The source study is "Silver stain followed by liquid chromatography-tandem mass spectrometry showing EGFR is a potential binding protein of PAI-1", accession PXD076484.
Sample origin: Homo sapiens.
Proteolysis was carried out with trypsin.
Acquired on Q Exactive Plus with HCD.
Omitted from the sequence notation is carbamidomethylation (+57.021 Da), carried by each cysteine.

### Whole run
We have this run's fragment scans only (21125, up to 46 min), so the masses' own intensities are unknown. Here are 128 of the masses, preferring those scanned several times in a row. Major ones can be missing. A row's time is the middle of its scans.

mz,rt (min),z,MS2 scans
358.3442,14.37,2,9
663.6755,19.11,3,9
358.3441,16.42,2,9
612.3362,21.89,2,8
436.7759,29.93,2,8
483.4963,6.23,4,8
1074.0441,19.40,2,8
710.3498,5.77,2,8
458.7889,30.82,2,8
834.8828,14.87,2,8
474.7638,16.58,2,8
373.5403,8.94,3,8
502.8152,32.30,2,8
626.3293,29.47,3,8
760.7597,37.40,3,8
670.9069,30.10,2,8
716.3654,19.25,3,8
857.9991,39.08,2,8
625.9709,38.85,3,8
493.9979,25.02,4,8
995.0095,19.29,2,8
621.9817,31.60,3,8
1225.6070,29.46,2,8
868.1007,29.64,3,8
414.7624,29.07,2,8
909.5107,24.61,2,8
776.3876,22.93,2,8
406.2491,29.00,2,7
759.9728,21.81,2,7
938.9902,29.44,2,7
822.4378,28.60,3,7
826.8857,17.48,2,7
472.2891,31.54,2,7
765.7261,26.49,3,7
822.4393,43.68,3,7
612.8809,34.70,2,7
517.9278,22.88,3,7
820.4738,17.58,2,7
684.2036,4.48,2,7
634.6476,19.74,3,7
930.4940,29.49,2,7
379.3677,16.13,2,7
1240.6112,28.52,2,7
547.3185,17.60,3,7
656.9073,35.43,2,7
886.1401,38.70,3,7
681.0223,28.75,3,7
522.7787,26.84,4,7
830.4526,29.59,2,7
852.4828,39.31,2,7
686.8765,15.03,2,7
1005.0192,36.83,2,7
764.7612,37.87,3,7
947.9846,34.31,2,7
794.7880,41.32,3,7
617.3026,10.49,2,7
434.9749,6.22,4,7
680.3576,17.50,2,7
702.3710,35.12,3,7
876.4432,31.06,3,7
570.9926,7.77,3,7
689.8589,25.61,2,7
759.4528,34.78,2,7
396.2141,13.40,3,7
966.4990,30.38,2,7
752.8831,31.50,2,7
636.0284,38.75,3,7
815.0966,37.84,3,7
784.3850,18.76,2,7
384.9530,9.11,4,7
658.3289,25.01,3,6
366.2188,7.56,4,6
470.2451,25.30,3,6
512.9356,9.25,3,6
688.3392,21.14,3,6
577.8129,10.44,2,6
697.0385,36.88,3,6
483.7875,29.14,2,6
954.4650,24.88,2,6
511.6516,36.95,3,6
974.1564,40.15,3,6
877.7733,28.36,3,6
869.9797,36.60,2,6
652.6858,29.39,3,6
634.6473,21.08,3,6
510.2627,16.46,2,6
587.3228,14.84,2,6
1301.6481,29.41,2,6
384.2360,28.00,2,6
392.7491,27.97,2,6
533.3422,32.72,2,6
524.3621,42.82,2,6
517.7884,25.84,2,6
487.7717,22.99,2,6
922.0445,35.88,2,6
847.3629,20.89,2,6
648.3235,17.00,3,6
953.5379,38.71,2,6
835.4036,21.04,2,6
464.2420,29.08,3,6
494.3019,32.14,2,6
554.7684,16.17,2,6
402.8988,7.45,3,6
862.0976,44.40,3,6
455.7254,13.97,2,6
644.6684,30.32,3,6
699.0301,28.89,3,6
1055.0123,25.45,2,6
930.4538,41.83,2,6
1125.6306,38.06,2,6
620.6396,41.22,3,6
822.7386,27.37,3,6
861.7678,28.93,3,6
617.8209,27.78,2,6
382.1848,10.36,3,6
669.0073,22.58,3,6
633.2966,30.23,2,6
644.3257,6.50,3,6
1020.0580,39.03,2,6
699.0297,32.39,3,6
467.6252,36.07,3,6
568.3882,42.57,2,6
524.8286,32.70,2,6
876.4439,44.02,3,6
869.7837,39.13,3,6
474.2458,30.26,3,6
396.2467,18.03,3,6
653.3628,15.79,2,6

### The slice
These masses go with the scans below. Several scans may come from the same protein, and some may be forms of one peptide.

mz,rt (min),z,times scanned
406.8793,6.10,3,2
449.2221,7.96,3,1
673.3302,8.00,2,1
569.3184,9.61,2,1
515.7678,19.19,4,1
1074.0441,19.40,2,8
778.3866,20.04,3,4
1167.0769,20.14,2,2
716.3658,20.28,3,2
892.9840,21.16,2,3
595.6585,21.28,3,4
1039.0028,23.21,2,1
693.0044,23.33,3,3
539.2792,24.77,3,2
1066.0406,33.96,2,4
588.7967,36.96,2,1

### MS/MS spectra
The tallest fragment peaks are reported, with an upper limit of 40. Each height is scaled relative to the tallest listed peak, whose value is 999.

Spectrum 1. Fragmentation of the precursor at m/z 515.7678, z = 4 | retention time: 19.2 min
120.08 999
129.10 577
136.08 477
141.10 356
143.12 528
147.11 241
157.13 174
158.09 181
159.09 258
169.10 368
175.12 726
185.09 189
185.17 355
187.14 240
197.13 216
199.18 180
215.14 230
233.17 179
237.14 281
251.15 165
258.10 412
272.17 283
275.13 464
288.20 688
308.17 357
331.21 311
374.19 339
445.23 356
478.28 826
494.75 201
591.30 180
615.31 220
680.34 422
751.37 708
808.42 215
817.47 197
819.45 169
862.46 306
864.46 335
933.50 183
Suggested sequence: AVHHPPSYVAHLASDFGVR
Reliability: 0.99
Source protein: Plasminogen activator inhibitor 1 (SERPINE1, P05121)
Annotation:
120.08  immonium F
136.08  immonium Y
143.12  a2
158.09  y1-NH3
175.12  y1
185.09  int. PS
237.14  int. VH
251.15  int. HL
275.13  int. HH
308.17  b3
331.21  y3
374.19  int. VHH
445.23  b4
478.28  y4
494.75  b9²⁺
615.31  int. PPSYVA
680.34  y6
751.37  y7
808.42  y15²⁺
864.46  y8

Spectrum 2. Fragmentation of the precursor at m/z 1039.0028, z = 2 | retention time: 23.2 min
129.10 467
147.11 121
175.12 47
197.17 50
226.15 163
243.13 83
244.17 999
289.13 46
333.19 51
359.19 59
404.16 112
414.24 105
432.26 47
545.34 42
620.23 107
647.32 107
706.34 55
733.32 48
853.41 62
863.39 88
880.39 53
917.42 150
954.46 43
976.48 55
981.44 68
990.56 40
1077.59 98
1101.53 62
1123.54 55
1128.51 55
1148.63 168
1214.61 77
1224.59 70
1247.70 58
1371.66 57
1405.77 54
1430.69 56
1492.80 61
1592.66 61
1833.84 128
Suggested sequence: KIGDEYFTFITDCKDPK
Reliability: 0.99
Source protein: T-complex protein 1 subunit gamma (CCT3, P49368)
Annotation:
129.10  y1-H2O
147.11  y1
226.15  y2-H2O
244.17  y2
289.13  int. CK
359.19  y3
404.16  int. DCK
414.24  b4
647.32  y5
706.34  b6
853.41  b7
863.39  y7
917.42  b15²⁺
954.46  b8
976.48  y8
1101.53  b9
1123.54  y9
1214.61  b10
1224.59  y10
1371.66  y11
1430.69  b12
1833.84  b15

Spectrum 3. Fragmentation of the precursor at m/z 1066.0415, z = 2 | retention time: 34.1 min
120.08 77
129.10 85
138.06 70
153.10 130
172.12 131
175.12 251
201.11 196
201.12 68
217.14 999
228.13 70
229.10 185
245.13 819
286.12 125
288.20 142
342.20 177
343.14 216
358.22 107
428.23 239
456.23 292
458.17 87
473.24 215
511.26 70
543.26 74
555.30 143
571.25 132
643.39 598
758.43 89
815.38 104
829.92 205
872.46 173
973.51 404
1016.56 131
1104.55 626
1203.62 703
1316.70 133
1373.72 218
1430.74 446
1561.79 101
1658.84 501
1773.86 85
Suggested sequence: MLLDPMGGIVMTNDGNAILR
Reliability: 0.99
Source protein: T-complex protein 1 subunit gamma (CCT3, P49368)
Annotation:
175.12  y1
201.11  int. PM-CO
217.14  a2
228.13  int. GGI
229.10  int. PM
245.13  b2
286.12  int. PMG
288.20  y2
342.20  int. LLD
343.14  int. PMGG
358.22  b3
456.23  int. PMGGI
473.24  b4
555.30  int. PMGGIV
643.39  y6
815.38  b8
829.92  y16²⁺
872.46  y8
973.51  y9
1104.55  y10
1203.62  y11
1316.70  y12
1373.72  y13
1430.74  y14
1561.79  y15
1658.84  y16
1773.86  y17

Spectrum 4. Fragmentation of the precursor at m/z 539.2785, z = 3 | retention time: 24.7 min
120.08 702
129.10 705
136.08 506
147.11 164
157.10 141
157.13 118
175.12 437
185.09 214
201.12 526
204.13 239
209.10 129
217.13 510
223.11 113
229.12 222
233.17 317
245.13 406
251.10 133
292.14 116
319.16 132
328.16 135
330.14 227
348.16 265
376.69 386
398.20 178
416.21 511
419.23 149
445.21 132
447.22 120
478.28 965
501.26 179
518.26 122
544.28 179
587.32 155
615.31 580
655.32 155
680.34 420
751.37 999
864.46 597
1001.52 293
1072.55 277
Compared with scan 1, this peptide measures about 444.23 Da lighter. Shared peaks include that scan's y1, y4, y6, y7 and y8.
Suggested sequence: PPSYVAHLASDFGVR
Reliability: 0.98
Source protein: Plasminogen activator inhibitor 1 (SERPINE1, P05121)
Annotation:
120.08  immonium F
129.10  int. GV-CO
136.08  immonium Y
157.10  int. GV
175.12  y1
185.09  int. PS
209.10  int. AH
223.11  int. SY-CO
251.10  int. SY
330.14  int. PSY-H2O
348.16  int. PSY
376.69  b7²⁺
445.21  b4
447.22  int. PSYV
478.28  y4
501.26  y9²⁺
518.26  int. PSYVA
544.28  b5
587.32  a6
615.31  b6
655.32  int. PSYVAH
680.34  y6
751.37  y7
864.46  y8
1001.52  y9
1072.55  y10

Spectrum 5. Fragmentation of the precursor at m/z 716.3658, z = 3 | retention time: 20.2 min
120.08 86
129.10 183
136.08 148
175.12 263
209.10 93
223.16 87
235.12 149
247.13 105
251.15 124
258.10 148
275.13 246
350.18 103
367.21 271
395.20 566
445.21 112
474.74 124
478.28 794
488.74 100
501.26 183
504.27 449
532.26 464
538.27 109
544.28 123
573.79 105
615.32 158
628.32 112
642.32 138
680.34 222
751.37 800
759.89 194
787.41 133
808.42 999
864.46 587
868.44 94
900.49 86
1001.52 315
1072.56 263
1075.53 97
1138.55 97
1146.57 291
Against scan 1, the neutral mass is about 87.03 Da heavier. Shared peaks include that scan's y1, y4, y6, y7, y8 and y15²⁺. Moved by the same mass, divided by the ion's charge: that scan's b3 to 395.20 (b4 here), b4 to 532.26 (b5 here), b9²⁺ to 538.27 (b10²⁺ here).
Suggested sequence: SAVHHPPSYVAHLASDFGVR
Reliability: 0.99
Source protein: Plasminogen activator inhibitor 1 (SERPINE1, P05121)
Annotation:
120.08  immonium F
136.08  immonium Y
175.12  y1
209.10  int. AH
223.16  int. HL-CO
235.12  int. HP
247.13  int. HH-CO
251.15  int. HL
275.13  int. HH
367.21  a4
395.20  b4
445.21  int. PPSY
478.28  y4
488.74  b9²⁺
501.26  y9²⁺
504.27  a5
532.26  b5
538.27  b10²⁺
544.28  int. PPSYV
573.79  b11²⁺
615.32  int. PPSYVA
642.32  b12²⁺
680.34  y6
751.37  y7
759.89  y14²⁺
808.42  y15²⁺
864.46  y8
1001.52  y9
1072.56  y10
1075.53  b10
1146.57  b11

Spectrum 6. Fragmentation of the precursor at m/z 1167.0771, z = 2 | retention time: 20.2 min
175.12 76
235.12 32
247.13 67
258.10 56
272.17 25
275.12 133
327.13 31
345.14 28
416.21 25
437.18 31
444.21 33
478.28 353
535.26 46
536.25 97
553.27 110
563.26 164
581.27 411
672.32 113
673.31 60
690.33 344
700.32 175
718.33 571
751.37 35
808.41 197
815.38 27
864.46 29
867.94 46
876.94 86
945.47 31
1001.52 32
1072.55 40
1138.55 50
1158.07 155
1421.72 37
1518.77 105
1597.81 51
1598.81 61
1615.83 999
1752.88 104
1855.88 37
Relative to scan 5, the neutral mass is about 186.06 Da heavier. The peaks in common include scan 5's y1, y4, y7, y8, y9, y10 and y15²⁺. Shifted by that mass: that scan's b4 to 581.27 (b6 here), b5 to 718.33 (b7 here).
Suggested sequence: EGSAVHHPPSYVAHLASDFGVR
Reliability: 0.99
Source protein: Plasminogen activator inhibitor 1 (SERPINE1, P05121)
Annotation:
175.12  y1
235.12  int. HP
247.13  int. HH-CO
275.12  int. HH
327.13  b4-H2O
345.14  b4
416.21  a5
444.21  b5
478.28  y4
553.27  a6
563.26  b6-H2O
581.27  b6
690.33  a7
700.32  b7-H2O
718.33  b7
751.37  y7
808.41  y15²⁺
815.38  b8
864.46  y8
867.94  y16-H2O²⁺
876.94  y16²⁺
945.47  y17²⁺
1001.52  y9
1072.55  y10
1158.07  precursor-H2O²⁺
1421.72  y13
1518.77  y14
1597.81  y15-H2O
1598.81  y15-H2O M+1
1615.83  y15
1752.88  y16
1855.88  b18

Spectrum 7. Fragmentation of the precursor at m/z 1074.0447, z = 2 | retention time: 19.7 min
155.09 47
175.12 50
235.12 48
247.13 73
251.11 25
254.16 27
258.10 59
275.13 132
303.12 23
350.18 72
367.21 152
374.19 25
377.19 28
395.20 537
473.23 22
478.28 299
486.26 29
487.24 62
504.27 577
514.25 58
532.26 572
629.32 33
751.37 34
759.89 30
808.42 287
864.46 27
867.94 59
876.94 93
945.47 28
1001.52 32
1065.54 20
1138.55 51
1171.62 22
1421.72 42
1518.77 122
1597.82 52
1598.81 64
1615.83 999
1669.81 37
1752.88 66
Same neutral mass as scan 5, at another charge and at about the same time. The peaks in common include that scan's b5, y1, y4, y7, y8, y9, y14²⁺ and y15²⁺.
Suggested sequence: SAVHHPPSYVAHLASDFGVR
Reliability: 0.99
Source protein: Plasminogen activator inhibitor 1 (SERPINE1, P05121)
Annotation:
175.12  y1
235.12  int. HP
247.13  int. HH-CO
275.13  int. HH
367.21  a4
374.19  int. VHH
377.19  b4-H2O
395.20  b4
478.28  y4
504.27  a5
514.25  b5-H2O
532.26  b5
629.32  b6
751.37  y7
759.89  y14²⁺
808.42  y15²⁺
864.46  y8
867.94  y16-H2O²⁺
876.94  y16²⁺
945.47  y17²⁺
1001.52  y9
1065.54  precursor-NH3²⁺
1171.62  y11
1421.72  y13
1518.77  y14
1597.82  y15-H2O
1598.81  y15-NH3
1615.83  y15
1669.81  b16
1752.88  y16

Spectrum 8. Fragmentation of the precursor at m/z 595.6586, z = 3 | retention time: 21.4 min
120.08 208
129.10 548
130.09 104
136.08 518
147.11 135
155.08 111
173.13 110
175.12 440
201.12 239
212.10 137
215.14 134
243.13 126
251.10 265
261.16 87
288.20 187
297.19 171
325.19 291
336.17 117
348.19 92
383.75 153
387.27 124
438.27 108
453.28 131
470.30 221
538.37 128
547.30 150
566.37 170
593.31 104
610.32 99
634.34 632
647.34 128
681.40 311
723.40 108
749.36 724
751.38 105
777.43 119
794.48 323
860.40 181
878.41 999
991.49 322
Suggested sequence: VEKIPGGIIEDSCVLR
Reliability: 0.99
Source protein: T-complex protein 1 subunit gamma (CCT3, P49368)
Annotation:
155.08  int. PG
175.12  y1
201.12  a2
212.10  int. PGG
215.14  int. IE-CO
243.13  int. IE
288.20  y2
325.19  int. IPGG
387.27  y3
438.27  int. PGGII
470.30  b4
547.30  y4
634.34  y5
681.40  b7
749.36  y6
794.48  b8
860.40  y7-H2O
878.41  y7
991.49  y8

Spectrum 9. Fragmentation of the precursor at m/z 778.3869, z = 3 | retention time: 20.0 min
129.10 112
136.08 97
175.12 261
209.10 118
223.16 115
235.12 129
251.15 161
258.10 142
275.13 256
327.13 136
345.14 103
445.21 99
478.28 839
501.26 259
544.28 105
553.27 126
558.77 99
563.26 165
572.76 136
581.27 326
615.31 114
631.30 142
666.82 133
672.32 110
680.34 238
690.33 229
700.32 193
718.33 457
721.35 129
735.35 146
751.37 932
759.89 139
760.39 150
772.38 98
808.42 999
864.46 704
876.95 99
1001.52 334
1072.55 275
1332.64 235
The same neutral mass as scan 6, in a different charge state and at about the same time. Recurring here: scan 6's y1, y4, y7, y8, y9, y10, y15²⁺ and y16²⁺.
Suggested sequence: EGSAVHHPPSYVAHLASDFGVR
Reliability: 0.99
Source protein: Plasminogen activator inhibitor 1 (SERPINE1, P05121)
Annotation:
136.08  immonium Y
175.12  y1
209.10  int. AH
223.16  int. HL-CO
235.12  int. HP
251.15  int. HL
275.13  int. HH
327.13  b4-H2O
345.14  b4
445.21  int. PPSY
478.28  y4
501.26  y9²⁺
544.28  int. PPSYV
553.27  a6
563.26  b6-H2O
572.76  b11-H2O²⁺
581.27  b6
615.31  int. PPSYVA
631.30  b12²⁺
666.82  b13²⁺
680.34  y6
690.33  a7
700.32  b7-H2O
718.33  b7
735.35  b14²⁺
751.37  y7
759.89  y14²⁺
760.39  y14²⁺ M+1
772.38  precursor-H2O³⁺
808.42  y15²⁺
864.46  y8
876.95  y16²⁺
1001.52  y9
1072.55  y10
1332.64  b13

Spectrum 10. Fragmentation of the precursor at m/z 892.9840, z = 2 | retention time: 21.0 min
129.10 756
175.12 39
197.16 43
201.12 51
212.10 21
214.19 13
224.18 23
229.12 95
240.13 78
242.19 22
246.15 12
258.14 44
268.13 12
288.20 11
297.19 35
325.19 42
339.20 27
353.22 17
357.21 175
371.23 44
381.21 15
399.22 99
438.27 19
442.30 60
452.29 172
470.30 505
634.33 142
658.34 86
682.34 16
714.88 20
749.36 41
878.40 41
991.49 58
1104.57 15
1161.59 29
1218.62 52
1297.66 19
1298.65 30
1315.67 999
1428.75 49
The same neutral mass as scan 8, at another charge and at about the same time. Recurring here: that scan's b4, y1, y2, y5, y6, y7 and y8.
Suggested sequence: VEKIPGGIIEDSCVLR
Reliability: 0.99
Source protein: T-complex protein 1 subunit gamma (CCT3, P49368)
Annotation:
175.12  y1
201.12  a2
212.10  int. PGG
214.19  int. KI-CO
229.12  b2
240.13  int. EK-H2O
242.19  int. KI
258.14  int. EK
288.20  y2
325.19  int. IPGG
339.20  b3-H2O
353.22  int. EKI-H2O
357.21  b3
371.23  int. EKI
438.27  int. PGGII
442.30  a4
452.29  b4-H2O
470.30  b4
634.33  y5
658.34  y12²⁺
714.88  y13²⁺
749.36  y6
878.40  y7
991.49  y8
1104.57  y9
1161.59  y10
1218.62  y11
1297.66  y12-H2O
1298.65  y12-NH3
1315.67  y12
1428.75  y13

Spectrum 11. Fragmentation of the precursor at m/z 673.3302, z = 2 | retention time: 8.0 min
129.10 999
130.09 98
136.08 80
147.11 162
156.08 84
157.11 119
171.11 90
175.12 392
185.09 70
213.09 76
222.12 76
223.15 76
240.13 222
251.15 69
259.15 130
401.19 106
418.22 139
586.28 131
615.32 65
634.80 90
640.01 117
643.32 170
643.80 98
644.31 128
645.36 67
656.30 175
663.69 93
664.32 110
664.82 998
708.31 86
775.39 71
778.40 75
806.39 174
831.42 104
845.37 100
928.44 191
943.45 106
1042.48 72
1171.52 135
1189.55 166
Suggested sequence: RFNPQYHNNR
Reliability: 0.99
Source protein: SPATS2-like protein (SPATS2L, Q9NUQ6)
Annotation:
136.08  immonium Y
157.11  y1-H2O
175.12  y1
401.19  b3-NH3
418.22  b3
586.28  b9²⁺
664.32  precursor-H2O²⁺
664.82  precursor-NH3²⁺
778.40  a6
806.39  b6
928.44  y7
943.45  b7
1042.48  y8
1171.52  b9
1189.55  y9

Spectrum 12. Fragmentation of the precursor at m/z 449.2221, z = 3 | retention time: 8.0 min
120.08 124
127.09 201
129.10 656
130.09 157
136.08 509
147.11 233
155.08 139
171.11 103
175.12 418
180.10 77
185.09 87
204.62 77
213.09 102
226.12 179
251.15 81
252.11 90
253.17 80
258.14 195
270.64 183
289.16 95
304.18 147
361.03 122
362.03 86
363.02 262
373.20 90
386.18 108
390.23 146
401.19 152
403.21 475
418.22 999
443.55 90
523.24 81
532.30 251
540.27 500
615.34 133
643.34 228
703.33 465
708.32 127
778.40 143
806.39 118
Same neutral mass as scan 11, in a different charge state and at about the same time. The peaks in common include that scan's b3, b6 and y1.
Suggested sequence: RFNPQYHNNR
Reliability: 0.99
Source protein: SPATS2-like protein (SPATS2L, Q9NUQ6)
Annotation:
120.08  immonium F
136.08  immonium Y
175.12  y1
226.12  int. PQ
252.11  int. HN
258.14  b4²⁺
270.64  y4²⁺
289.16  y2
304.18  b2
386.18  y3-NH3
390.23  a3
401.19  b3-NH3
403.21  y3
418.22  b3
443.55  precursor-NH3³⁺
523.24  y4-NH3
540.27  y4
615.34  a5
643.34  b5
703.33  y5
778.40  a6
806.39  b6

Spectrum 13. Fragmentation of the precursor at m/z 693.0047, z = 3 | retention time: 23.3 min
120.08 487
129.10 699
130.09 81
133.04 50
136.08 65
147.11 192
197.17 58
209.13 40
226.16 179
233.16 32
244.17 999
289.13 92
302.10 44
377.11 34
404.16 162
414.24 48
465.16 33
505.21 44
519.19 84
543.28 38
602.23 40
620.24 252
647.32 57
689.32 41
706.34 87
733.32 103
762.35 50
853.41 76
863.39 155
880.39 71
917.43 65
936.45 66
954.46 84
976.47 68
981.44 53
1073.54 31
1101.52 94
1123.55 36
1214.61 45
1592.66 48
Same neutral mass as scan 2, in a different charge state and at about the same time. Shared peaks include that scan's b10, b15²⁺, y1, y2, y5, y7, y8 and y9.
Suggested sequence: KIGDEYFTFITDCKDPK
Reliability: 0.99
Source protein: T-complex protein 1 subunit gamma (CCT3, P49368)
Annotation:
120.08  immonium F
129.10  y1-H2O
130.09  y1-NH3
133.04  immonium C(cam)
136.08  immonium Y
147.11  y1
226.16  y2-H2O
244.17  y2
289.13  int. CK
302.10  int. GDE
377.11  int. TDC
404.16  int. DCK
414.24  b4
465.16  int. GDEY
505.21  int. TDCK
519.19  int. DCKD
543.28  b5
647.32  y5
689.32  b6-NH3
706.34  b6
762.35  y6
853.41  b7
863.39  y7
917.43  b15²⁺
936.45  b8-H2O
954.46  b8
976.47  y8
1073.54  a9
1101.52  b9
1123.55  y9
1214.61  b10

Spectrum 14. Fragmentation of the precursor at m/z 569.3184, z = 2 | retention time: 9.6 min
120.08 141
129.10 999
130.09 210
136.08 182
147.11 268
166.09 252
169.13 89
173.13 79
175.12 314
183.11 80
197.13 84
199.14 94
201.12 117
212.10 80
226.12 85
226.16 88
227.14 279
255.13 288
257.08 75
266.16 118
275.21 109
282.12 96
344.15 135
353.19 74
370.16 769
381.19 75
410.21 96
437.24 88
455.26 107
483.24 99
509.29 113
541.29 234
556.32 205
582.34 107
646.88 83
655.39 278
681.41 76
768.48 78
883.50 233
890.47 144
Suggested sequence: (+26)-IDDIVSGHKK
Reliability: 0.90
Source protein: T-complex protein 1 subunit gamma (CCT3, P49368)
Annotation:
129.10  y1-H2O
130.09  y1-NH3
147.11  y1
227.14  a2
255.13  b2
275.21  y2
282.12  int. SGH
344.15  int. DDI
370.16  b3
381.19  int. VSGH
410.21  int. SGHK
483.24  b4
556.32  y5
655.39  y6
768.48  y7
883.50  y8

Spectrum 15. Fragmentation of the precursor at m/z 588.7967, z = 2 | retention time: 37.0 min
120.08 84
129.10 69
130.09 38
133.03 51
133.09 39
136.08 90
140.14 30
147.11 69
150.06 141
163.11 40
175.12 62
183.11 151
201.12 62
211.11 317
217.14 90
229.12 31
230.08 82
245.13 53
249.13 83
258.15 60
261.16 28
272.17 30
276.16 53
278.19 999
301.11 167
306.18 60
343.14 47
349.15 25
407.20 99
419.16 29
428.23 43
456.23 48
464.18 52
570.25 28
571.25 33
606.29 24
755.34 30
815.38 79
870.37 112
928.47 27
Relative to scan 3, the neutral mass is about 954.49 Da lighter. The peaks in common include that scan's b2 and b8. Moved by the same mass: that scan's y10 to 150.06 (y1 here), y11 to 249.13 (y2 here).
Suggested sequence: MLLDPMGGIVM
Reliability: 0.80
Source protein: T-complex protein 1 subunit gamma (CCT3, P49368), if the peptide is right
Annotation:
150.06  y1
217.14  a2
245.13  b2
249.13  y2
815.38  b8
928.47  b9

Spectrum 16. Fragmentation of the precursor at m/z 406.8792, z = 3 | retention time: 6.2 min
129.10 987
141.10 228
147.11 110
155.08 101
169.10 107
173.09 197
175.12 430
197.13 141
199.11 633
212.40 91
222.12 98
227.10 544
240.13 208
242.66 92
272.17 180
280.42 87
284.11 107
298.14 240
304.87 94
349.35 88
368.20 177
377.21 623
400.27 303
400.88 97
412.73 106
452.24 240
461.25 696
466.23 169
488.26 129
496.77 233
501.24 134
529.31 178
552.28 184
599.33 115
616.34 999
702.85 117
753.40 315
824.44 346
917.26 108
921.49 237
Suggested sequence: PEAPAHSEKPR
Reliability: 0.99
Source protein: SPATS2-like protein (SPATS2L, Q9NUQ6)
Annotation:
141.10  int. AP-CO
169.10  int. AP
175.12  y1
199.11  a2
227.10  b2
240.13  int. APA
272.17  y2
298.14  b3
368.20  y6-H2O²⁺
377.21  y6²⁺
400.27  y3
400.88  precursor-H2O³⁺
412.73  y7²⁺
452.24  y8-H2O²⁺
461.25  y8²⁺
466.23  b5
496.77  y9²⁺
529.31  y4
552.28  y10-H2O²⁺
616.34  y5
753.40  y6
824.44  y7
921.49  y8

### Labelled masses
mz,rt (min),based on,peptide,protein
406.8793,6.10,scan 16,PEAPAHSEKPR,SPATS2L
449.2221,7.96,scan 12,RFNPQYHNNR,SPATS2L
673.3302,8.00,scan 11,RFNPQYHNNR,SPATS2L
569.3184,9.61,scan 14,(+26)-IDDIVSGHKK,CCT3
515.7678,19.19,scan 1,AVHHPPSYVAHLASDFGVR,SERPINE1
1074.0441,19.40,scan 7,SAVHHPPSYVAHLASDFGVR,SERPINE1
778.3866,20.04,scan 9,EGSAVHHPPSYVAHLASDFGVR,SERPINE1
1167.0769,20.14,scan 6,EGSAVHHPPSYVAHLASDFGVR,SERPINE1
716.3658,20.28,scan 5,SAVHHPPSYVAHLASDFGVR,SERPINE1
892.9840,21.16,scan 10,VEKIPGGIIEDSCVLR,CCT3
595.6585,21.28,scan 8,VEKIPGGIIEDSCVLR,CCT3
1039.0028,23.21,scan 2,KIGDEYFTFITDCKDPK,CCT3
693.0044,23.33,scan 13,KIGDEYFTFITDCKDPK,CCT3
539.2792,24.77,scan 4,PPSYVAHLASDFGVR,SERPINE1
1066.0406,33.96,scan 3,MLLDPMGGIVMTNDGNAILR,CCT3
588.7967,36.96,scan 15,MLLDPMGGIVM (uncertain),"CCT3, if the peptide is right"

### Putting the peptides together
- Scans 1, 4, 5, 6, 7 and 9: 4 peptides of Plasminogen activator inhibitor 1 (SERPINE1, P05121). These scans cover residues 20-41 of its 402 residues.
- Scans 2, 3, 8, 10, 13 and 14: 4 peptides of T-complex protein 1 subunit gamma (CCT3, P49368). These scans cover residues 49-68, 201-216, 354-370 and 519-528 of its 545 residues. Scan 15 may belong here too.
- Scans 11, 12 and 16: 2 peptides of SPATS2-like protein (SPATS2L, Q9NUQ6). These scans cover residues 436-445 and 499-509 of its 558 residues.